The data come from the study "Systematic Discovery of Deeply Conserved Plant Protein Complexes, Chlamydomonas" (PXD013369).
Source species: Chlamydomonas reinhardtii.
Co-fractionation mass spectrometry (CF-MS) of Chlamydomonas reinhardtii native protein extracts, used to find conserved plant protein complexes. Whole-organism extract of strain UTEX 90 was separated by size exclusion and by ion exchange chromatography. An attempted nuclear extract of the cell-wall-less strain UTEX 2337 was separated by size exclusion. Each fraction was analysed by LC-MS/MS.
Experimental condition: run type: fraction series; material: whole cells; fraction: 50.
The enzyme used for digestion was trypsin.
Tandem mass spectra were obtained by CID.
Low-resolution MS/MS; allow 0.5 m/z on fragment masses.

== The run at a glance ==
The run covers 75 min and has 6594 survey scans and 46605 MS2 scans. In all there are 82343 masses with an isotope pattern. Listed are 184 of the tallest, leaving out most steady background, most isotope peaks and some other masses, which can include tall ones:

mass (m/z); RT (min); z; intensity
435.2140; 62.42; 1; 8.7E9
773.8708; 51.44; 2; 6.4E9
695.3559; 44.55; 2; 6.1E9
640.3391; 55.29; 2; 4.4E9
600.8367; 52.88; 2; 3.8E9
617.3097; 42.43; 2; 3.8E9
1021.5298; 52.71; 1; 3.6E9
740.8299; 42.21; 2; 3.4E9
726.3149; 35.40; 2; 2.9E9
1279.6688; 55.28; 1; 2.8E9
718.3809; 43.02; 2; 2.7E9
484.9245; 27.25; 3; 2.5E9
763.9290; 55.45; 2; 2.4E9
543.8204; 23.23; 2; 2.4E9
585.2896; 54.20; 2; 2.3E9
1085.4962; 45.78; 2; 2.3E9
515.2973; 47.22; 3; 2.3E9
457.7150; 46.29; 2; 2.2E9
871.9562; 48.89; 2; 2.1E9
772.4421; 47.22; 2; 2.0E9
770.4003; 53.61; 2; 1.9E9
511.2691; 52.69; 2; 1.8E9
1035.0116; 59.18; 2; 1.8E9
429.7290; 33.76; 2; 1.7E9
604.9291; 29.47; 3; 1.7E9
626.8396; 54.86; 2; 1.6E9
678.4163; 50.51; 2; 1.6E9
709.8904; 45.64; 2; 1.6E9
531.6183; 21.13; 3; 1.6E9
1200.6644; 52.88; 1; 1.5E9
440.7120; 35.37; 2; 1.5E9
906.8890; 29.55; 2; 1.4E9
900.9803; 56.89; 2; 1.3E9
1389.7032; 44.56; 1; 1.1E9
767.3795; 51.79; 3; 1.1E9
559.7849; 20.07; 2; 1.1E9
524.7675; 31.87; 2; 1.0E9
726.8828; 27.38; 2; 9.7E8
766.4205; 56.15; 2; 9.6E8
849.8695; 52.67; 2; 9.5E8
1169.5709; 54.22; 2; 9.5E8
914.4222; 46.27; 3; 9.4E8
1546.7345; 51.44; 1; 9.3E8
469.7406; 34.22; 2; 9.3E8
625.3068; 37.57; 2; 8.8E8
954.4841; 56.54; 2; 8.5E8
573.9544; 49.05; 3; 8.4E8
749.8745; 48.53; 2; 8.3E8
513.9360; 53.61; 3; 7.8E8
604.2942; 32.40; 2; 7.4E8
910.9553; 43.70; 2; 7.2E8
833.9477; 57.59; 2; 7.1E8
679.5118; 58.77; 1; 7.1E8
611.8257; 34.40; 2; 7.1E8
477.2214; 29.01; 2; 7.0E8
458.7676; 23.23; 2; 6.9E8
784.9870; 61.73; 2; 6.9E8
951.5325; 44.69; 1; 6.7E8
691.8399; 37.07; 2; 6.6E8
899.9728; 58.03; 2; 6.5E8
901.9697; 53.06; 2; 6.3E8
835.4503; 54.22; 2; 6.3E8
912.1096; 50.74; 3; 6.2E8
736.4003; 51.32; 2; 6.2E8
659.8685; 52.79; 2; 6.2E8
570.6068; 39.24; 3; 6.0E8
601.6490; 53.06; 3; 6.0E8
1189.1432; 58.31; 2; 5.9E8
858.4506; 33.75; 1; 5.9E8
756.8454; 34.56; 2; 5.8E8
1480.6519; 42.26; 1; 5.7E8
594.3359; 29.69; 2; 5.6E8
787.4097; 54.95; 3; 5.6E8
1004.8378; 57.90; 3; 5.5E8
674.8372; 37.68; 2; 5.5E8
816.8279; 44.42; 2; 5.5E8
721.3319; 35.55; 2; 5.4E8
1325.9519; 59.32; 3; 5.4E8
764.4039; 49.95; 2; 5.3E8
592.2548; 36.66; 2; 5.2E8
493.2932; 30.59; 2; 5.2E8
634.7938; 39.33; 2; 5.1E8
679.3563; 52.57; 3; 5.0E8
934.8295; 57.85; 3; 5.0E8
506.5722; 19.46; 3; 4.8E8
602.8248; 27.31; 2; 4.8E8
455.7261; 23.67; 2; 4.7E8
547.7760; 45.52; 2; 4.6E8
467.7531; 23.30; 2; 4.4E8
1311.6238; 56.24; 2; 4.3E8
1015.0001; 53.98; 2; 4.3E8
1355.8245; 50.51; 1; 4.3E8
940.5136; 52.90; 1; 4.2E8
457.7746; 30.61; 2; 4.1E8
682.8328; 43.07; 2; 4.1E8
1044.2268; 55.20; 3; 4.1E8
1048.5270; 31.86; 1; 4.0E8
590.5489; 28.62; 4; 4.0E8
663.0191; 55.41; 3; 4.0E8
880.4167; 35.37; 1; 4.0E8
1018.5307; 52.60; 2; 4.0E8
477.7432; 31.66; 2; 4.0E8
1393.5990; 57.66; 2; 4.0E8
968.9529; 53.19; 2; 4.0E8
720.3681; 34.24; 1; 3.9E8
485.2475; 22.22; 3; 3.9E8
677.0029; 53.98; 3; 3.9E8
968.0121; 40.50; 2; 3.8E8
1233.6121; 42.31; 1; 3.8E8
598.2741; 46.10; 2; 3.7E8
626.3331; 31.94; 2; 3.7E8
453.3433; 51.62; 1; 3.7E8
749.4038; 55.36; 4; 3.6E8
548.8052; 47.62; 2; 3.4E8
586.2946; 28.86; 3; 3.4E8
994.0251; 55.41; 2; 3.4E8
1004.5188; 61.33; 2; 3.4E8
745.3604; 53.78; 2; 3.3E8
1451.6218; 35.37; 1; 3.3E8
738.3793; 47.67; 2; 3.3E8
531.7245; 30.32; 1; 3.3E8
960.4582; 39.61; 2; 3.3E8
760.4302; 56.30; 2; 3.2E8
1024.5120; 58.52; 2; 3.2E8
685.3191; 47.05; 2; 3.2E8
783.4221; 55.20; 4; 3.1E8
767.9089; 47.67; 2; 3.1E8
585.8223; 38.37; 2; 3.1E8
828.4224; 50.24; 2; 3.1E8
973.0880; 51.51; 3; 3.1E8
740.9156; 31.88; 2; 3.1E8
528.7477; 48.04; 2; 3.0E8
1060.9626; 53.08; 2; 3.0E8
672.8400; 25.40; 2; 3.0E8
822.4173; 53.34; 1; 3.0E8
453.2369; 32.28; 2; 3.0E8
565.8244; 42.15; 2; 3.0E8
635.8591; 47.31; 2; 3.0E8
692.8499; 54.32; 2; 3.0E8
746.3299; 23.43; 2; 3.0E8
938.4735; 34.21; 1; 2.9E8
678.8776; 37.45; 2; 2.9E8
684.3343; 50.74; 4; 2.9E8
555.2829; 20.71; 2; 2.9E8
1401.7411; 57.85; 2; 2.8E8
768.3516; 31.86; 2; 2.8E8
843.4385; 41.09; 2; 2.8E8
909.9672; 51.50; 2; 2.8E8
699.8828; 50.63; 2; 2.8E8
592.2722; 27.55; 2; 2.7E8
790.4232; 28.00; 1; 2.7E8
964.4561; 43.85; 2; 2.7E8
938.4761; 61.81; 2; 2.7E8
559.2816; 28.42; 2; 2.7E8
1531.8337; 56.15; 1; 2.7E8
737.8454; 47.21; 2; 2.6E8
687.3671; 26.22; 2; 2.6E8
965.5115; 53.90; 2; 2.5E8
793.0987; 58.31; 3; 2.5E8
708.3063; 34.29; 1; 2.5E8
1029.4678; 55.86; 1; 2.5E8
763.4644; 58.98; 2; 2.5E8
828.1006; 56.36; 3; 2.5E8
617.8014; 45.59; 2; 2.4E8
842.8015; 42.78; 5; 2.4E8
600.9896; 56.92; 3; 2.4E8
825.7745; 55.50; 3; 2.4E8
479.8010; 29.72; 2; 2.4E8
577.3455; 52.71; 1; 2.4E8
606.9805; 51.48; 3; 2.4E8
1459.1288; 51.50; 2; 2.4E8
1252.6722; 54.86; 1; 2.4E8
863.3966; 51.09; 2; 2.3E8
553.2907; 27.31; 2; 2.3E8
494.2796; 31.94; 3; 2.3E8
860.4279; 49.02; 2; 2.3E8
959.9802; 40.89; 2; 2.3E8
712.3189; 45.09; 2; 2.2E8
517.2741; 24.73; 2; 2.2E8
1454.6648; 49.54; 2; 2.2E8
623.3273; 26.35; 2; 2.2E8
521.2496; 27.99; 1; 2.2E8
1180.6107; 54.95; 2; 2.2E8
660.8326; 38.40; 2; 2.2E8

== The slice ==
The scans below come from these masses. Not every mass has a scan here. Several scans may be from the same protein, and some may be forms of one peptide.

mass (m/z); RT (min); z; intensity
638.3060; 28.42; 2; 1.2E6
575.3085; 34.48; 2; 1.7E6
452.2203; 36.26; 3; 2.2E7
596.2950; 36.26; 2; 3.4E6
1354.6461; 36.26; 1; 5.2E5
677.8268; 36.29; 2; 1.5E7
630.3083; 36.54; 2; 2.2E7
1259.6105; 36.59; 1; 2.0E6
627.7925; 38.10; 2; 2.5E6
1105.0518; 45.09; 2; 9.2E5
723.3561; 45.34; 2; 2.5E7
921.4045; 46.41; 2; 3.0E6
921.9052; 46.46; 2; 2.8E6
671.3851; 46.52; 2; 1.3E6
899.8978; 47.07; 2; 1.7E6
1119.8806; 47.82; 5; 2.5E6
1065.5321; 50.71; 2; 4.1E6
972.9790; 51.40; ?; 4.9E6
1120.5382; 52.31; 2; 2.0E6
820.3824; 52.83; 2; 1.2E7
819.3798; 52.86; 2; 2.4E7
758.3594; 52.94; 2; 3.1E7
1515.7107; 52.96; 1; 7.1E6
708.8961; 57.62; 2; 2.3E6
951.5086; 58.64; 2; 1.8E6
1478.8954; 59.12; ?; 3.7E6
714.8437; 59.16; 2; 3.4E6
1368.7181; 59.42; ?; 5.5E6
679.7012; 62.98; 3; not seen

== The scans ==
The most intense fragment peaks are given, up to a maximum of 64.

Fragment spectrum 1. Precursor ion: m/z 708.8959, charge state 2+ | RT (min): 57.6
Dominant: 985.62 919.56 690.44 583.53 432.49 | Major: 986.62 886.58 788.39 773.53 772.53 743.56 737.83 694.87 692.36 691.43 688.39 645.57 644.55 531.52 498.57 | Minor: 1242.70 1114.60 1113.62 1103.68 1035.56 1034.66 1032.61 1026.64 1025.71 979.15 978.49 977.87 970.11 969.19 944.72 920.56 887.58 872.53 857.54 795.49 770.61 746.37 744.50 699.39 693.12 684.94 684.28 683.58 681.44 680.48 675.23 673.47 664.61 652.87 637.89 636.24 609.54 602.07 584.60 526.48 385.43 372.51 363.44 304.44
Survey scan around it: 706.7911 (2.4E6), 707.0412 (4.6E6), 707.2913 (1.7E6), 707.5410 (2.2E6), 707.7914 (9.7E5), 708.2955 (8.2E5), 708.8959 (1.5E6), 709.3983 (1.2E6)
Interpretation: DVVAIFQLVQER, probability 99%
Protein: Ferroxidase-like protein (FOX1, Q8LL91)
Annotation:
304.44: y2
432.49: y3
531.52: y4
644.55: y5
772.53: y6
919.56: y7
1032.61: y8
1103.68: y9
602.07: y10 2+
385.43: b4
498.57: b5
886.58: b8
985.62: b9
1113.62: b10
1242.70: b11
887.58: b8 iso1
920.56: y7 iso1
986.62: b9 iso1
1114.60: b10 iso1

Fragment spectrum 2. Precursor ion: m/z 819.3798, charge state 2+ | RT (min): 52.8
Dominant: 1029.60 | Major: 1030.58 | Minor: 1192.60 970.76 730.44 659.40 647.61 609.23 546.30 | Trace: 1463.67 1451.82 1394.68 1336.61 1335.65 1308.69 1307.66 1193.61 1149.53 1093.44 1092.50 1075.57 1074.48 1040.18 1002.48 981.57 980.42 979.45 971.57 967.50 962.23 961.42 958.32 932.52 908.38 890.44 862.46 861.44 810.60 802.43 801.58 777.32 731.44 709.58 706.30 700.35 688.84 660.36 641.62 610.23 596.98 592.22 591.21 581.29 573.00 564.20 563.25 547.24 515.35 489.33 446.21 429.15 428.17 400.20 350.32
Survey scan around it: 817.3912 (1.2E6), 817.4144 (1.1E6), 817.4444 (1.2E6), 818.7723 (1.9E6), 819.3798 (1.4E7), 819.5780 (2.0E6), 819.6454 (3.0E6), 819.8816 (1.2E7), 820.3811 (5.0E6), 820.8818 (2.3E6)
Interpretation: WGSDYPAMALGWQR, probability 99%
Protein: Chloroplast ribonuclease (RNB2, A3RLY2)
Annotation:
489.33: y3
546.30: y4
659.40: y5
730.44: y6
861.44: y7
932.52: y8
1029.60: y9
515.35: y9 2+
1192.60: y10
596.98: y10 2+
1394.68: y12
446.21: b4
609.23: b5
706.30: b6
777.32: b7
908.38: b8
979.45: b9
1092.50: b10
1149.53: b11
1335.65: b12
1463.67: b13
428.17: b4-H2O
429.15: b4-NH3
591.21: b5-H2O
890.44: b8-H2O
961.42: b9-H2O
1074.48: b10-H2O
581.29: a5
810.60: p-H2O 2+
547.24: y4 iso1
610.23: b5 iso1
660.36: y5 iso1
731.44: y6 iso1
862.46: y7 iso1
962.23: b9-H2O iso1
980.42: b9 iso1
1030.58: y9 iso1
1075.57: b10-H2O iso1
1093.44: b10 iso1
1193.61: y10 iso1
1336.61: b12 iso1

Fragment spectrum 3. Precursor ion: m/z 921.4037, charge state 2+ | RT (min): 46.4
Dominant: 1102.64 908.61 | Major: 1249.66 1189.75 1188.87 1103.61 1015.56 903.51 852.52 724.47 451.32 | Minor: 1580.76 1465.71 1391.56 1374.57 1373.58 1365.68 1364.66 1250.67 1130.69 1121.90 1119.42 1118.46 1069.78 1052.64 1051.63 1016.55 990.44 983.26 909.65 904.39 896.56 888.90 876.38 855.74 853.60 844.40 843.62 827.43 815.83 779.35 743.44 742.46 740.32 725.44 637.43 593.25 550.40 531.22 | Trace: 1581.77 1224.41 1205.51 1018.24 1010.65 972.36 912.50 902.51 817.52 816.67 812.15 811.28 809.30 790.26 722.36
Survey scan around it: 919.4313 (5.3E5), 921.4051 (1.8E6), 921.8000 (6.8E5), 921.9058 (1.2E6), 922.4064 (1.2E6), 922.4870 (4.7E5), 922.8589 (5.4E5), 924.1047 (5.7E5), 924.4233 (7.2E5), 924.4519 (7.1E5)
Interpretation: C[Carbamidomethyl]TDTDFSYQSSVYLR, probability 99%
Protein: Ferroxidase-like protein (FOX1, Q8LL91)
Annotation:
451.32: y3
550.40: y4
637.43: y5
724.47: y6
852.52: y7
1015.56: y8
1102.64: y9
1249.66: y10
1364.66: y11
1465.71: y12
1580.76: y13
593.25: b5
740.32: b6
827.43: b7
990.44: b8
1118.46: b9
1205.51: b10
1391.56: b12
722.36: b6-H2O
809.30: b7-H2O
972.36: b8-H2O
1373.58: b12-H2O
912.50: p-H2O 2+
725.44: y6 iso1
853.60: y7 iso1
1016.55: y8 iso1
1103.61: y9 iso1
1119.42: b9 iso1
1250.67: y10 iso1
1365.68: y11 iso1
1581.77: y13 iso1

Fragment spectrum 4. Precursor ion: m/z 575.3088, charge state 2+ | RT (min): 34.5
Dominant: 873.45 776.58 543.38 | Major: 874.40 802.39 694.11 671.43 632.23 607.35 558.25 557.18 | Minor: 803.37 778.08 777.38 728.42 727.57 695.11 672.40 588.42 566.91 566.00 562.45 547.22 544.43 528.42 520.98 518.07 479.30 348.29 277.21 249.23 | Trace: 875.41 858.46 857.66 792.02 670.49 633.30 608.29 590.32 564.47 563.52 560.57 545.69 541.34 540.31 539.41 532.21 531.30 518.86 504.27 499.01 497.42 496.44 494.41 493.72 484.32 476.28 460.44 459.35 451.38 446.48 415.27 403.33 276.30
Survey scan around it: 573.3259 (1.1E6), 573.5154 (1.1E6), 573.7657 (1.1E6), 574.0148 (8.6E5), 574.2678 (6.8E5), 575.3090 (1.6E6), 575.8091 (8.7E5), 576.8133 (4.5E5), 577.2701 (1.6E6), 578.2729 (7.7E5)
Interpretation: YLAMQPGITR, probability 99%
Protein: Ferroxidase-like protein (FOX1, Q8LL91)
Annotation:
276.30: y2
543.38: y5
671.43: y6
802.39: y7
873.45: y8
277.21: b2
348.29: b3
479.30: b4
607.35: b5
590.32: b5-NH3
249.23: a2
451.38: a4
544.43: y5 iso1
608.29: b5 iso1
672.40: y6 iso1
803.37: y7 iso1

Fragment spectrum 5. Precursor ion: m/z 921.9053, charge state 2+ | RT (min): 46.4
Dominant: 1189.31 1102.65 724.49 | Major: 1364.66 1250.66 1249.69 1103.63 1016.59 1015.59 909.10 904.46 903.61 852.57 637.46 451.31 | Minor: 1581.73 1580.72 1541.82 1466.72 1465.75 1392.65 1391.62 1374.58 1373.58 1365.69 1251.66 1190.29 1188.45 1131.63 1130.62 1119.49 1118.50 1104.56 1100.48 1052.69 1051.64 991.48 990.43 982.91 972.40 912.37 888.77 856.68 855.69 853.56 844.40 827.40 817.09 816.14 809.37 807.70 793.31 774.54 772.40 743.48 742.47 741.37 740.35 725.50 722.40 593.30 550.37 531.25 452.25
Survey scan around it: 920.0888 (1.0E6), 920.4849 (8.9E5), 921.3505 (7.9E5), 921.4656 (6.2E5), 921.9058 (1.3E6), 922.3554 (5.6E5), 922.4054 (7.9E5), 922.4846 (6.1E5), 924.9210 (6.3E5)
Interpretation: C[Carbamidomethyl]TDTDFSYQSSVYLR as its M+1 isotope, probability 99%
Protein: Ferroxidase-like protein (FOX1, Q8LL91)
Annotation:
451.31: y3
550.37: y4
637.46: y5
724.49: y6
852.57: y7
1015.59: y8
1102.65: y9
1249.69: y10
1364.66: y11
1465.75: y12
1580.72: y13
593.30: b5
740.35: b6
827.40: b7
990.43: b8
1118.50: b9
1391.62: b12
722.40: b6-H2O
809.37: b7-H2O
972.40: b8-H2O
1100.48: b9-H2O
1188.45: b10-NH3
1373.58: b12-H2O
912.37: p-H2O 2+
452.25: y3 iso1
725.50: y6 iso1
741.37: b6 iso1
853.56: y7 iso1
991.48: b8 iso1
1016.59: y8 iso1
1103.63: y9 iso1
1119.49: b9 iso1
1250.66: y10 iso1
1365.69: y11 iso1
1392.65: b12 iso1
1466.72: y12 iso1
1581.73: y13 iso1

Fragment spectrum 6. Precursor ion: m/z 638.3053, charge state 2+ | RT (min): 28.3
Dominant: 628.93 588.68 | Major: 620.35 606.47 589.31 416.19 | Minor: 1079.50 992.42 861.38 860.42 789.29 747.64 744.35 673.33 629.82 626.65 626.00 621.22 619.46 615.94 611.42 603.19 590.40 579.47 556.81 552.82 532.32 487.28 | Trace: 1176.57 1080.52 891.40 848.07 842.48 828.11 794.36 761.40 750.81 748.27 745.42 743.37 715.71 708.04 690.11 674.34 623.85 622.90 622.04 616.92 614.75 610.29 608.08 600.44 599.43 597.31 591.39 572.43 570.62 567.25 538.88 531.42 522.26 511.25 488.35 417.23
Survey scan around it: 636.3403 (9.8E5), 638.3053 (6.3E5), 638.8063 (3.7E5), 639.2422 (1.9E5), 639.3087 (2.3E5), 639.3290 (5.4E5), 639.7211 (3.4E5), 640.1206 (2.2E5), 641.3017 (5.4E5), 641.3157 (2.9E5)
Interpretation: VPSTM[Oxidation]AWAPGDK, probability 99%
Protein: Chloroplast ribonuclease (RNB2, A3RLY2)
Annotation:
416.19: y4
487.28: y5
673.33: y6
744.35: y7
891.40: y8
992.42: y9
1079.50: y10
1176.57: y11
588.68: y11 2+
532.32: b5
603.19: b6
789.29: b7
860.42: b8
842.48: b8-H2O
761.40: a7
628.93: p-H2O 2+
417.23: y4 iso1
488.35: y5 iso1
674.34: y6 iso1
745.42: y7 iso1
861.38: b8 iso1
1080.52: y10 iso1

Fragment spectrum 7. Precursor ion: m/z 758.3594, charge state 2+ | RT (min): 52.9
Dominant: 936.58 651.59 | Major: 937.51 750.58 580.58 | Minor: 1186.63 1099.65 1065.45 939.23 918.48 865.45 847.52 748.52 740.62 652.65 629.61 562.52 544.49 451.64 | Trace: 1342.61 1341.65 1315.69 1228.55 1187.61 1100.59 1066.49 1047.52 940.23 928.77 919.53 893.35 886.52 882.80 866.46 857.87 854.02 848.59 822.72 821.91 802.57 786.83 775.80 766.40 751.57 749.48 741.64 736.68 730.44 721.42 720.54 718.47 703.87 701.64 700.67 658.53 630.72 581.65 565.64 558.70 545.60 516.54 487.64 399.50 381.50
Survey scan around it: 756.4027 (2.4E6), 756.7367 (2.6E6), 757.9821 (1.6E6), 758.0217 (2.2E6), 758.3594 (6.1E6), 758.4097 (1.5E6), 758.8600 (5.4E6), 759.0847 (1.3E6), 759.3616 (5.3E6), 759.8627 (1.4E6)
Interpretation: EAESYWVAEYLR, probability 99%
Protein: Chloroplast ribonuclease (RNB2, A3RLY2)
Annotation:
451.64: y3
580.58: y4
651.59: y5
750.58: y6
1099.65: y8
1186.63: y9
1315.69: y10
658.53: y10 2+
766.40: b6
865.45: b7
1065.45: b9
1228.55: b10
1341.65: b11
748.52: b6-H2O
847.52: b7-H2O
918.48: b8-H2O
1047.52: b9-H2O
562.52: y4-H2O or b5-H2O
936.58: y7 or b8
581.65: y4 iso1
652.65: y5 iso1
751.57: y6 iso1
848.59: b7-H2O iso1
866.46: b7 iso1
1066.49: b9 iso1
1100.59: y8 iso1
1187.61: y9 iso1
1342.61: b11 iso1

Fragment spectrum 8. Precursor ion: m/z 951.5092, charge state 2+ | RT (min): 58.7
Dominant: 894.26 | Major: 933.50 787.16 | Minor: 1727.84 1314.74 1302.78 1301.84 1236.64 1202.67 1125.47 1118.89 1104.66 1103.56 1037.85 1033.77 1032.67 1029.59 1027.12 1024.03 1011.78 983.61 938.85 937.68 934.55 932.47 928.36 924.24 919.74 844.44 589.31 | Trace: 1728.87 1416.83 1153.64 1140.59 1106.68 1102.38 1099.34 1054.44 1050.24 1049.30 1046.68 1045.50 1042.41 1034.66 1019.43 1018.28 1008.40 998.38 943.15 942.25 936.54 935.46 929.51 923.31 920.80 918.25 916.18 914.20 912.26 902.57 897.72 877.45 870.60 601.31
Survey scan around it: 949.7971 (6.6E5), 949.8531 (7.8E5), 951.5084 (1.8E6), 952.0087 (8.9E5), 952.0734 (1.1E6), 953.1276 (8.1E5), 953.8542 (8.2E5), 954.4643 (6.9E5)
Relative to scan 1, the neutral mass is about 485.23 Da heavier. Recurring here: that scan's y7, y8 and y9. Shifted by that mass, divided by the ion's charge: that scan's b4 to 870.60 (b8 here), b5 to 983.61 (b9 here), b11 to 1727.84 (b15 here), y10 2+ to 844.44 (y14 2+ here).
Interpretation: DVDRDVVAIFQLVQER, probability 99%
Protein: Ferroxidase-like protein (FOX1, Q8LL91)
Annotation:
919.74: y7
1032.67: y8
1103.56: y9
1202.67: y10
1301.84: y11
1416.83: y12
787.16: y13 2+
844.44: y14 2+
894.26: y15 2+
601.31: b5
870.60: b8
983.61: b9
1727.84: b15
902.57: y7-NH3
920.80: y7 iso1
1104.66: y9 iso1
1302.78: y11 iso1
1728.87: b15 iso1

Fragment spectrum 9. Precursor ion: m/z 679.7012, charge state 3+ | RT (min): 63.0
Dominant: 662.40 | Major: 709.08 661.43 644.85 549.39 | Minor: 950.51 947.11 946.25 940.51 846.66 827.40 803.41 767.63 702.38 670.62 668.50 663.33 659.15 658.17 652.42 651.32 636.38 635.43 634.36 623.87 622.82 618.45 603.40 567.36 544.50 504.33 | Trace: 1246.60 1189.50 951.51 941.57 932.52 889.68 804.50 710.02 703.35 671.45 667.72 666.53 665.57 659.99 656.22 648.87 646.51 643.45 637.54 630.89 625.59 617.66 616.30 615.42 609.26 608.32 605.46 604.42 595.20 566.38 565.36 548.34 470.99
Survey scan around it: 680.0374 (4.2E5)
Interpretation: DVDREIVIFFTVVDEIK, probability 99%
Protein: Ferroxidase-like protein (FOX1, Q8LL91)
Annotation:
504.33: y4
603.40: y5
702.38: y6
803.41: y7
950.51: y8
549.39: y9 2+
827.40: b7
940.51: b8
470.99: b8 2+
544.50: b9 2+
668.50: b11 2+
889.68: b15 2+
946.25: b16 2+
932.52: y8-H2O
646.51: y11-H2O 2+
709.08: b12-H2O 2+
767.63: b13 2+ or y13-H2O 2+
604.42: y5 iso1
703.35: y6 iso1
804.50: y7 iso1
941.57: b8 iso1
951.51: y8 iso1

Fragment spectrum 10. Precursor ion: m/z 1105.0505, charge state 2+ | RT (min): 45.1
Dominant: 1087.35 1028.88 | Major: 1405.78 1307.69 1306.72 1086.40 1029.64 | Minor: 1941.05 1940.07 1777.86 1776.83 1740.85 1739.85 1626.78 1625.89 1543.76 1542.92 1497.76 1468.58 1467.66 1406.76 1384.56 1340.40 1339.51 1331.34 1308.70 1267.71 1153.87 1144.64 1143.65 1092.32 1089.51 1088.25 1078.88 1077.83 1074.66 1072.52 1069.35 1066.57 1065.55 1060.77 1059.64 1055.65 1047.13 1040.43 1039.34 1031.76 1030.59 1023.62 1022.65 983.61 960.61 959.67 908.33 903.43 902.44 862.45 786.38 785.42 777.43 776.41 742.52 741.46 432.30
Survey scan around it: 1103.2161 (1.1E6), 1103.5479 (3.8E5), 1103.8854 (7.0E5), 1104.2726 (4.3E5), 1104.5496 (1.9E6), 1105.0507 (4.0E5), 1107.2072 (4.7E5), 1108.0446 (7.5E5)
Interpretation: MHSINGYVYC[Carbamidomethyl]NQPLVTIAK as its M+1 isotope, probability 98%
Protein: Ferroxidase-like protein (FOX1, Q8LL91)
Annotation:
432.30: y4
741.46: y7
983.61: y9
1143.65: y10
1306.72: y11
1405.78: y12
1625.89: y14
1739.85: y15
1940.07: y17
1039.34: y18 2+
902.44: b8
1065.55: b9
1339.51: b11
1467.66: b12
1776.83: b15
786.38: b7-NH3
742.52: y7 iso1
903.43: b8 iso1
1144.64: y10 iso1
1307.69: y11 iso1
1406.76: y12 iso1
1468.58: b12 iso1
1626.78: y14 iso1
1740.85: y15 iso1
1777.86: b15 iso1
1941.05: y17 iso1

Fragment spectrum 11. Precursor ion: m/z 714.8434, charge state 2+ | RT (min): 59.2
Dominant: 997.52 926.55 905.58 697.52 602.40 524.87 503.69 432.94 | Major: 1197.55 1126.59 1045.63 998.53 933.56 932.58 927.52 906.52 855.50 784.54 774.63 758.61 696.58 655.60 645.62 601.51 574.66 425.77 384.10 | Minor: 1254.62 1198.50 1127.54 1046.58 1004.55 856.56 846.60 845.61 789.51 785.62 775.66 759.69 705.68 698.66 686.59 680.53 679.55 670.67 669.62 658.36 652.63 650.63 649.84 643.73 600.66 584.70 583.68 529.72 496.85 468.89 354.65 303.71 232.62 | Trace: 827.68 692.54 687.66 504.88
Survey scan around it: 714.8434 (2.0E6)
Interpretation: [Gln->pyro-Glu]-QIEAVMEAAAEAGR, probability 99%
Protein: Chloroplast ribonuclease (RNB2, A3RLY2)
Annotation:
574.66: y6
645.62: y7
774.63: y8
905.58: y9
1004.55: y10
655.60: b6
784.54: b7
855.50: b8
926.55: b9
997.52: b10
1126.59: b11
1197.55: b12
1254.62: b13
775.66: y8 iso1
785.62: b7 iso1
856.56: b8 iso1
906.52: y9 iso1
927.52: b9 iso1
998.53: b10 iso1
1127.54: b11 iso1
1198.50: b12 iso1

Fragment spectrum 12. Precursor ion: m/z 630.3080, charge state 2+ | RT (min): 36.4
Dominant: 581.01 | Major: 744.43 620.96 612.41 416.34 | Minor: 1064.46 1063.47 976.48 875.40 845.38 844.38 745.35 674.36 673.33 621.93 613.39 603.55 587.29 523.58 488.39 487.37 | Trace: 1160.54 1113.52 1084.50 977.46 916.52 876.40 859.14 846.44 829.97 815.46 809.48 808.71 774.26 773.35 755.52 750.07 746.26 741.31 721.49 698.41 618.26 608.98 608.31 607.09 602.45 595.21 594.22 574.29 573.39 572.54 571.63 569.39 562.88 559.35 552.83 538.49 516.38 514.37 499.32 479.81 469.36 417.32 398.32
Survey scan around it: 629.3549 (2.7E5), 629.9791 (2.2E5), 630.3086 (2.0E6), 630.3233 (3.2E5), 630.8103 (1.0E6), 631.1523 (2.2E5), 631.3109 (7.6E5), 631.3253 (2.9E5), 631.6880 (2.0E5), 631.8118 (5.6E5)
Relative to scan 6, this peptide measures about 15.99 Da lighter. The peaks in common include that scan's y4, y5, y6 and y7. Shifted by that mass: that scan's b5 to 516.38, b6 to 587.29, b7 to 773.35, b8 to 844.38, y8 to 875.40.
Interpretation: VPSTMAWAPGDK, probability 99%
Protein: Chloroplast ribonuclease (RNB2, A3RLY2)
Annotation:
416.34: y4
487.37: y5
673.33: y6
744.43: y7
875.40: y8
976.48: y9
1063.47: y10
1160.54: y11
581.01: y11 2+
516.38: b5
587.29: b6
773.35: b7
844.38: b8
1113.52: b11
620.96: p-H2O 2+
417.32: y4 iso1
674.36: y6 iso1
745.35: y7 iso1
774.26: b7 iso1
876.40: y8 iso1
977.46: y9 iso1
1064.46: y10 iso1

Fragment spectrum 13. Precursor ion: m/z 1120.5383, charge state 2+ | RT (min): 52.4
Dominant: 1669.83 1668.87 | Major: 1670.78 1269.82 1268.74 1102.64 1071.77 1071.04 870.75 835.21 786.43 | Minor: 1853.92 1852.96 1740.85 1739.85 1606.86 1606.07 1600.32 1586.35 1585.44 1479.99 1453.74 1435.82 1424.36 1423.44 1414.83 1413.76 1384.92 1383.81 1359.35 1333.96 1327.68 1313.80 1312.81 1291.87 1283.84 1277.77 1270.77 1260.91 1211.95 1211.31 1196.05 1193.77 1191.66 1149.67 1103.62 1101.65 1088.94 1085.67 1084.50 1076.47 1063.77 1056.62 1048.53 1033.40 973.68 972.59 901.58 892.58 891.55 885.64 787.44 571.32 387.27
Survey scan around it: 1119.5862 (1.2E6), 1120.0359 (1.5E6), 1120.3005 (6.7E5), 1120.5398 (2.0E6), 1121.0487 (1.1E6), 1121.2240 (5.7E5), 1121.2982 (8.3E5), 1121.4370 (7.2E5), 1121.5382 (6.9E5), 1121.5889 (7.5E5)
Interpretation: ADDVVAPGTTYTYVWNVPDR as its M+1 isotope, probability 99%
Protein: Ferroxidase-like protein (FOX1, Q8LL91)
Annotation:
387.27: y3
786.43: y6
885.64: y7
1048.53: y8
1149.67: y9
1312.81: y10
1413.76: y11
1668.87: y14
835.21: y14 2+
1739.85: y15
870.75: y15 2+
1084.50: y19 2+
571.32: b6
1191.66: b12
1453.74: b14
1852.96: b17
1435.82: b14-H2O
787.44: y6 iso1
1414.83: y11 iso1
1669.83: y14 iso1
1740.85: y15 iso1
1853.92: b17 iso1

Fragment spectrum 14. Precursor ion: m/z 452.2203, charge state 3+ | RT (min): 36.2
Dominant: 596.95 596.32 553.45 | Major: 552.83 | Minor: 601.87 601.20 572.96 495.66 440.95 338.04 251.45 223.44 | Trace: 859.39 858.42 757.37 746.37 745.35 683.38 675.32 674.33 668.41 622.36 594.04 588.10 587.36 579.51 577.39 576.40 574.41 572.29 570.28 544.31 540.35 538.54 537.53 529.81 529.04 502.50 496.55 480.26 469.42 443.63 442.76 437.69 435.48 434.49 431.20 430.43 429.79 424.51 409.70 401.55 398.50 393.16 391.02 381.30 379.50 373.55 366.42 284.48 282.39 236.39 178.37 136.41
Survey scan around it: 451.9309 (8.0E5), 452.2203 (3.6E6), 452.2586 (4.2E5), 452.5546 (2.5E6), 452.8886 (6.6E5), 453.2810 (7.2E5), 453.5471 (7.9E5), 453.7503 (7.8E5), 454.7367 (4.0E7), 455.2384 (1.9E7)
Interpretation: YSDMLAHYNLK, probability 99%
Protein: Chloroplast ribonuclease (RNB2, A3RLY2)
Annotation:
537.53: y4
674.33: y5
338.04: y5 2+
373.55: y6 2+
495.66: y8 2+
552.83: y9 2+
596.32: y10 2+
251.45: b2
366.42: b3
223.44: a2
538.54: y4 iso1
675.32: y5 iso1

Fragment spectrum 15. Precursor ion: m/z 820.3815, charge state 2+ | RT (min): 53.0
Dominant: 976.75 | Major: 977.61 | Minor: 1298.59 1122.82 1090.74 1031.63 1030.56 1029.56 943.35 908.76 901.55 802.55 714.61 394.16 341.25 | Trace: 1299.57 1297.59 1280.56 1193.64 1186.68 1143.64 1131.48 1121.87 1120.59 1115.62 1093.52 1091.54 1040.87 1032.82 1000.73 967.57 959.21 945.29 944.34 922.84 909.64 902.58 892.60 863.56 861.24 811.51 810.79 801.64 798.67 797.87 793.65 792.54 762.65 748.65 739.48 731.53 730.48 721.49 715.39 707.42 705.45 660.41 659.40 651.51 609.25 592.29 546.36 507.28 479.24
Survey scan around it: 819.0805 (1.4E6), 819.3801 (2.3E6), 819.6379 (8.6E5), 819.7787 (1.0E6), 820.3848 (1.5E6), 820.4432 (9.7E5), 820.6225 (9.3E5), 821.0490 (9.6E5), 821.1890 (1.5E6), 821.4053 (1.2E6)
Interpretation: WGSDYPAMALGWQR as its M+2 isotope, probability 75%
Protein: Chloroplast ribonuclease (RNB2, A3RLY2), if the peptide is right
Annotation:
546.36: y4
659.40: y5
730.48: y6
1029.56: y9
609.25: b5
1131.48: b11-H2O

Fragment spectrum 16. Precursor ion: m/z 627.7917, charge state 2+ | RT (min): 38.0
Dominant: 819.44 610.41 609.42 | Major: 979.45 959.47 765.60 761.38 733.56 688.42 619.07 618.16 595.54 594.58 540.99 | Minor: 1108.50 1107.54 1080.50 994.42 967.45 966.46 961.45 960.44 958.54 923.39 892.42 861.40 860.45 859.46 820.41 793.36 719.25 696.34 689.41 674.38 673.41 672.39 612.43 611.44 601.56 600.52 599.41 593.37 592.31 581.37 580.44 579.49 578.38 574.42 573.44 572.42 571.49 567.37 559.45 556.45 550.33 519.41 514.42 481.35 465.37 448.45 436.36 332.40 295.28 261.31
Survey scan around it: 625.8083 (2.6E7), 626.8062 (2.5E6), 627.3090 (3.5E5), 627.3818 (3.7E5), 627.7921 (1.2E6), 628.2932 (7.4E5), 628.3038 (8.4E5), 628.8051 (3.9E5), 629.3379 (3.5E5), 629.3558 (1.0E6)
Interpretation: SSNFMENLANK, probability 99%
Protein: Ferroxidase-like protein (FOX1, Q8LL91)
Annotation:
261.31: y2
332.40: y3
559.45: y5
688.42: y6
819.44: y7
966.46: y8
1080.50: y9
540.99: y9 2+
436.36: b4
567.37: b5
696.34: b6
923.39: b8
994.42: b9
1108.50: b10
550.33: b5-NH3
793.36: b7-NH3
619.07: p-H2O 2+
689.41: y6 iso1
820.41: y7 iso1
967.45: y8 iso1

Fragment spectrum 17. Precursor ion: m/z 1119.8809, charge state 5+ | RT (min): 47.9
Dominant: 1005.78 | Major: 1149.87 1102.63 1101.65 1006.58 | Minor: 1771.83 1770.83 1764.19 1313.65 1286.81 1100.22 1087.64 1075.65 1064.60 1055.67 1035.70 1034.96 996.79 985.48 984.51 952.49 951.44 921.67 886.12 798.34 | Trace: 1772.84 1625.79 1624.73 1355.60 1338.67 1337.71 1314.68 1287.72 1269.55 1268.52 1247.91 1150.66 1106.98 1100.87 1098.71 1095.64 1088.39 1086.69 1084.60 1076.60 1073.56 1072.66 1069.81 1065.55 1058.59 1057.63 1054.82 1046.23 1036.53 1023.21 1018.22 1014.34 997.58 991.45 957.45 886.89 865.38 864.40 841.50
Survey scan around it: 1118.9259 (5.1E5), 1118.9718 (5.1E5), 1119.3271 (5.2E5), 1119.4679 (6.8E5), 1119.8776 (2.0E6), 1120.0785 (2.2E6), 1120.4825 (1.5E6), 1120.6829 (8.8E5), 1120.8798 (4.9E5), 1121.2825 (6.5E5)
Interpretation: none found

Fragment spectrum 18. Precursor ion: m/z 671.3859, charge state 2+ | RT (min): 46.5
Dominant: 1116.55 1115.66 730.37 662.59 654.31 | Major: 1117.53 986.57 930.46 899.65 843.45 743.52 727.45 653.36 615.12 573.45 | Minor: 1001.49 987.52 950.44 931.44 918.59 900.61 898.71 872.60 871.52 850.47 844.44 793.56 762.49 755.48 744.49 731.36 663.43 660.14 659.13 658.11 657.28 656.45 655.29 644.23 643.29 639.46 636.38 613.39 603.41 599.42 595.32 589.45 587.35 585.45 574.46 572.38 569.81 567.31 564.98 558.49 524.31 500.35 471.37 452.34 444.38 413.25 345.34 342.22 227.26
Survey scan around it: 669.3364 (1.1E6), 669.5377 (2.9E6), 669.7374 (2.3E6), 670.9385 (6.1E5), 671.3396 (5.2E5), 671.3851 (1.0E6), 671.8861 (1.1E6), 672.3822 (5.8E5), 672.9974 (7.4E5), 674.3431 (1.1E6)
Interpretation: LLEDQGLEVVVK, probability 99%
Protein: Chloroplast ribonuclease (RNB2, A3RLY2)
Annotation:
345.34: y3
444.38: y4
573.45: y5
743.52: y7
871.52: y8
986.57: y9
1115.66: y10
558.49: y10 2+
615.12: y11 2+
227.26: b2
471.37: b4
599.42: b5
656.45: b6
662.59: p-H2O 2+
574.46: y5 iso1
657.28: b6 iso1
744.49: y7 iso1
872.60: y8 iso1
987.52: y9 iso1

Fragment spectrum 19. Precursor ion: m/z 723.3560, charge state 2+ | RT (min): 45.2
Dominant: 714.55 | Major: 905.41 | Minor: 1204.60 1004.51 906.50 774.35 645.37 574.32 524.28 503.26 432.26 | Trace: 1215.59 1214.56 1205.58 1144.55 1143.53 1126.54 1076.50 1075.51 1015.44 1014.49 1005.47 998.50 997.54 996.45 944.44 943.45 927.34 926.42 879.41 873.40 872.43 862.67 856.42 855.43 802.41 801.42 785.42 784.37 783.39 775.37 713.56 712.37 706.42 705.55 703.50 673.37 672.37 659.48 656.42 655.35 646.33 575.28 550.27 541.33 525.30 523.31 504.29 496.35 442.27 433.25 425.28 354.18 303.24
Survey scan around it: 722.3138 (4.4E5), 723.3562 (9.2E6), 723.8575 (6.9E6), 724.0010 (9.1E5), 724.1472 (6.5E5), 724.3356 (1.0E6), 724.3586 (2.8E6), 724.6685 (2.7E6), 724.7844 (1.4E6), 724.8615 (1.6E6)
Compared with scan 11, the neutral mass is about 17.03 Da heavier. Recurring here: that scan's y6, y7, y8, y9 and y10. Moved by the same mass: that scan's b6 to 672.37, b7 to 801.42, b8 to 872.43, b9 to 943.45, b10 to 1014.49.
Interpretation: QIEAVMEAAAEAGR, probability 99%
Protein: Chloroplast ribonuclease (RNB2, A3RLY2)
Annotation:
303.24: y3
432.26: y4
503.26: y5
574.32: y6
645.37: y7
774.35: y8
905.41: y9
1004.51: y10
1075.51: y11
1204.60: y12
442.27: b4
541.33: b5
672.37: b6
801.42: b7
872.43: b8
943.45: b9
1014.49: b10
1143.53: b11
1214.56: b12
354.18: b3-NH3
425.28: b4-NH3
523.31: b5-H2O
524.28: b5-NH3
655.35: b6-NH3
783.39: b7-H2O
784.37: b7-NH3
855.43: b8-NH3
926.42: b9-NH3
996.45: b10-H2O
997.54: b10-NH3
714.55: p-H2O 2+
433.25: y4 iso1
504.29: y5 iso1
525.30: b5-NH3 iso1
575.28: y6 iso1
646.33: y7 iso1
656.42: b6-NH3 iso1
673.37: b6 iso1
775.37: y8 iso1
785.42: b7-NH3 iso1
802.41: b7 iso1
856.42: b8-NH3 iso1
873.40: b8 iso1
906.50: y9 iso1
927.34: b9-NH3 iso1
944.44: b9 iso1
998.50: b10-NH3 iso1
1005.47: y10 iso1
1015.44: b10 iso1
1076.50: y11 iso1
1144.55: b11 iso1
1205.58: y12 iso1
1215.59: b12 iso1

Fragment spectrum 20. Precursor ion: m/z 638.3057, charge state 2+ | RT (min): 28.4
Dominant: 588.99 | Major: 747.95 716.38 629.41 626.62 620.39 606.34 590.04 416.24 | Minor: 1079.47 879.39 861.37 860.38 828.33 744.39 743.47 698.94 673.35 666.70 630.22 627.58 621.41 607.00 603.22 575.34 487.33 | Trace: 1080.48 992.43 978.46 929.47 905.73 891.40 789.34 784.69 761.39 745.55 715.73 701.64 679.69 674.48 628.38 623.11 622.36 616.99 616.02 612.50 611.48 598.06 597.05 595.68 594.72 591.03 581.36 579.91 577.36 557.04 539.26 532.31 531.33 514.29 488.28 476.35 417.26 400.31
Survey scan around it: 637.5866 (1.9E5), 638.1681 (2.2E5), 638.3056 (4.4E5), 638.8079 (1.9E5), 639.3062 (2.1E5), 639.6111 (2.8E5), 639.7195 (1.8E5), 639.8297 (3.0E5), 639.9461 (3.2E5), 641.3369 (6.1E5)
The same precursor as scan 6 and at about the same time. Recurring here: scan 6's y4, y5, y6, y7, y8, y9, y10 and y11 2+.
Interpretation: VPSTM[Oxidation]AWAPGDK, probability 99%
Protein: Chloroplast ribonuclease (RNB2, A3RLY2)
Annotation:
416.24: y4
487.33: y5
673.35: y6
744.39: y7
891.40: y8
992.43: y9
1079.47: y10
588.99: y11 2+
532.31: b5
603.22: b6
789.34: b7
860.38: b8
514.29: b5-H2O
761.39: a7
929.47: a9
629.41: p-H2O 2+
417.26: y4 iso1
488.28: y5 iso1
861.37: b8 iso1
1080.48: y10 iso1

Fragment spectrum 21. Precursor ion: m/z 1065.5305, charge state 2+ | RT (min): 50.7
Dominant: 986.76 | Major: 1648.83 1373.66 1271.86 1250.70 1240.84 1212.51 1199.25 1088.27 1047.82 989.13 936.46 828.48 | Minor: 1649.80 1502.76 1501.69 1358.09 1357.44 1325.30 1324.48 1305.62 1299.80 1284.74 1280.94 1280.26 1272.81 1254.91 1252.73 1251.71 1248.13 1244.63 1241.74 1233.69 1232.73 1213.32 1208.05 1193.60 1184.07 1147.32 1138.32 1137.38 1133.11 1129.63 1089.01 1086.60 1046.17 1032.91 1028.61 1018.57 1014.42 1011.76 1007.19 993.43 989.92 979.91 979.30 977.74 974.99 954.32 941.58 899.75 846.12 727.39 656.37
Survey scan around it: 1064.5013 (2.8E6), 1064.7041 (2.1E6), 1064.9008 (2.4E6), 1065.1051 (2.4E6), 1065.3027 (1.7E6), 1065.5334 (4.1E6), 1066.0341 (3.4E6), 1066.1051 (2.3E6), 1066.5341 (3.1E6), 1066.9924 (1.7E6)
Interpretation: ASPLLFQEDTSLTAGTSYTK, probability 99%
Protein: Ferroxidase-like protein (FOX1, Q8LL91)
Annotation:
656.37: y6
727.39: y7
828.48: y8
941.58: y9
1028.61: y10
1129.63: y11
1244.63: y12
1373.66: y13
1501.69: y14
1648.83: y15
986.76: y18 2+
1284.74: b12-H2O
1502.76: y14 iso1
1649.80: y15 iso1

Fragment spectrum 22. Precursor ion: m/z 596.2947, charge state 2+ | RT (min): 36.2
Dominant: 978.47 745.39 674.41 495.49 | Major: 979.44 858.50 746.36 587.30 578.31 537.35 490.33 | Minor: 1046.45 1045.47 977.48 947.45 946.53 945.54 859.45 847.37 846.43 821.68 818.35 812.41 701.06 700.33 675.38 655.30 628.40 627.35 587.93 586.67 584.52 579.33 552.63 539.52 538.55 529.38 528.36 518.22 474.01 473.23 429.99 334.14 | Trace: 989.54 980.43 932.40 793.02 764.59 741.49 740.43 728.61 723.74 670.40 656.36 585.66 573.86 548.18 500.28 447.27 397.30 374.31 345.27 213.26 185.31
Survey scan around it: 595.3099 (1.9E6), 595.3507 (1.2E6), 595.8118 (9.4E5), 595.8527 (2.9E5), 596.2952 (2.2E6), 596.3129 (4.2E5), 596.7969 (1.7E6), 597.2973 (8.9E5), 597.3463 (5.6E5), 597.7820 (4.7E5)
Compared with scan 14, this peptide measures about 163.06 Da lighter. The two peak together, so the shorter may have broken off the longer in the ion source. The peaks in common include scan 14's y4, y5 and y8 2+.
Interpretation: SDMLAHYNLK, probability 99%
Protein: Chloroplast ribonuclease (RNB2, A3RLY2)
Annotation:
374.31: y3
537.35: y4
674.41: y5
745.39: y6
858.50: y7
429.99: y7 2+
989.54: y8
495.49: y8 2+
334.14: b3
447.27: b4
518.22: b5
655.30: b6
818.35: b7
932.40: b8
1045.47: b9
500.28: b5-H2O
627.35: a6
587.30: p-H2O 2+
538.55: y4 iso1
656.36: b6 iso1
675.38: y5 iso1
746.36: y6 iso1
859.45: y7 iso1
1046.45: b9 iso1

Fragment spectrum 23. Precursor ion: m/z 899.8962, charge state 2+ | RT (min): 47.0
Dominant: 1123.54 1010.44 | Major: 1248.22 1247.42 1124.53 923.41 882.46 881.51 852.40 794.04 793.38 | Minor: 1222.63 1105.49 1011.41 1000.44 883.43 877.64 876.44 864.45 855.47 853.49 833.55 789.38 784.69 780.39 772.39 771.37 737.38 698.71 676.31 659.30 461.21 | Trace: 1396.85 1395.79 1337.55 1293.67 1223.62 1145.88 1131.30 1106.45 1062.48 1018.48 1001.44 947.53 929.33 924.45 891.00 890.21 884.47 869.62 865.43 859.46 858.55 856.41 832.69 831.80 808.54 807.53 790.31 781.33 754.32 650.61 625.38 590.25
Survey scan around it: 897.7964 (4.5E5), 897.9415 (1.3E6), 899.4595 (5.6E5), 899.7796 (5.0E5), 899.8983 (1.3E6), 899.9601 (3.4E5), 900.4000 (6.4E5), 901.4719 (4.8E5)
Interpretation: FENDAVLSADFDEGNR, probability 99%
Protein: Ferroxidase-like protein (FOX1, Q8LL91)
Annotation:
590.25: y5
737.38: y6
852.40: y7
923.41: y8
1010.44: y9
1123.54: y10
1222.63: y11
1293.67: y12
676.31: b6
789.38: b7
876.44: b8
947.53: b9
1062.48: b10
1105.49: y10-H2O
659.30: b6-NH3
771.37: b7-H2O
772.39: b7-NH3
858.55: b8-H2O
859.46: b8-NH3
891.00: p-H2O 2+
790.31: b7 iso1
853.49: y7 iso1
924.45: y8 iso1
1011.41: y9 iso1
1124.53: y10 iso1
1223.62: y11 iso1

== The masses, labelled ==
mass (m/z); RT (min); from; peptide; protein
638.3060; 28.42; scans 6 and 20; VPSTM[Oxidation]AWAPGDK; RNB2
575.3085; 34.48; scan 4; YLAMQPGITR; FOX1
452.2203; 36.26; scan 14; YSDMLAHYNLK; RNB2
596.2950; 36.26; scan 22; SDMLAHYNLK; RNB2
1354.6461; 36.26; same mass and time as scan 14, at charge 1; YSDMLAHYNLK; RNB2
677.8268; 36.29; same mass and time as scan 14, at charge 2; YSDMLAHYNLK; RNB2
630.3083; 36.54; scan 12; VPSTMAWAPGDK; RNB2
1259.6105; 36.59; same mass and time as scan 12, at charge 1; VPSTMAWAPGDK; RNB2
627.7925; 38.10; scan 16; SSNFMENLANK; FOX1
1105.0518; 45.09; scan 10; MHSINGYVYC[Carbamidomethyl]NQPLVTIAK as its M+1 isotope; FOX1
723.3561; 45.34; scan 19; QIEAVMEAAAEAGR; RNB2
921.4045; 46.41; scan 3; C[Carbamidomethyl]TDTDFSYQSSVYLR; FOX1
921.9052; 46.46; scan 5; C[Carbamidomethyl]TDTDFSYQSSVYLR as its M+1 isotope; FOX1
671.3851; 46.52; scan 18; LLEDQGLEVVVK; RNB2
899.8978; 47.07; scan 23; FENDAVLSADFDEGNR; FOX1
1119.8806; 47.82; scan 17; unlabelled; -
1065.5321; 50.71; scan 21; ASPLLFQEDTSLTAGTSYTK; FOX1
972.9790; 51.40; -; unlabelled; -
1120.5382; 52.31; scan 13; ADDVVAPGTTYTYVWNVPDR as its M+1 isotope; FOX1
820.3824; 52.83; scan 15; WGSDYPAMALGWQR as its M+2 isotope (uncertain); RNB2, if the peptide is right
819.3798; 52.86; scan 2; WGSDYPAMALGWQR; RNB2
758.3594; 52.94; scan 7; EAESYWVAEYLR; RNB2
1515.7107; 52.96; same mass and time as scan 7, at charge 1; EAESYWVAEYLR; RNB2
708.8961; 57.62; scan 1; DVVAIFQLVQER; FOX1
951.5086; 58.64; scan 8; DVDRDVVAIFQLVQER; FOX1
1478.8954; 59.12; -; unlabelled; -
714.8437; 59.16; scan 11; [Gln->pyro-Glu]-QIEAVMEAAAEAGR; RNB2
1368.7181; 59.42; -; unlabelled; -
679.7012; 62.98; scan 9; DVDREIVIFFTVVDEIK; FOX1

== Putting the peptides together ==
- Scans 1, 3, 4, 5, 8, 9, 10, 13, 16, 21 and 23: 10 peptides of Ferroxidase-like protein (FOX1, Q8LL91). These scans cover residues 123-132, 279-314, 564-583, 634-661, 826-840 and 1027-1061 of its 1142 residues.
- Scans 2, 6, 7, 11, 12, 14, 18, 19, 20 and 22: 7 peptides of Chloroplast ribonuclease (RNB2, A3RLY2). These scans cover residues 915-925, 939-952, 960-971, 974-987 and 996-1019 of its 1083 residues. Scan 15 may belong here too.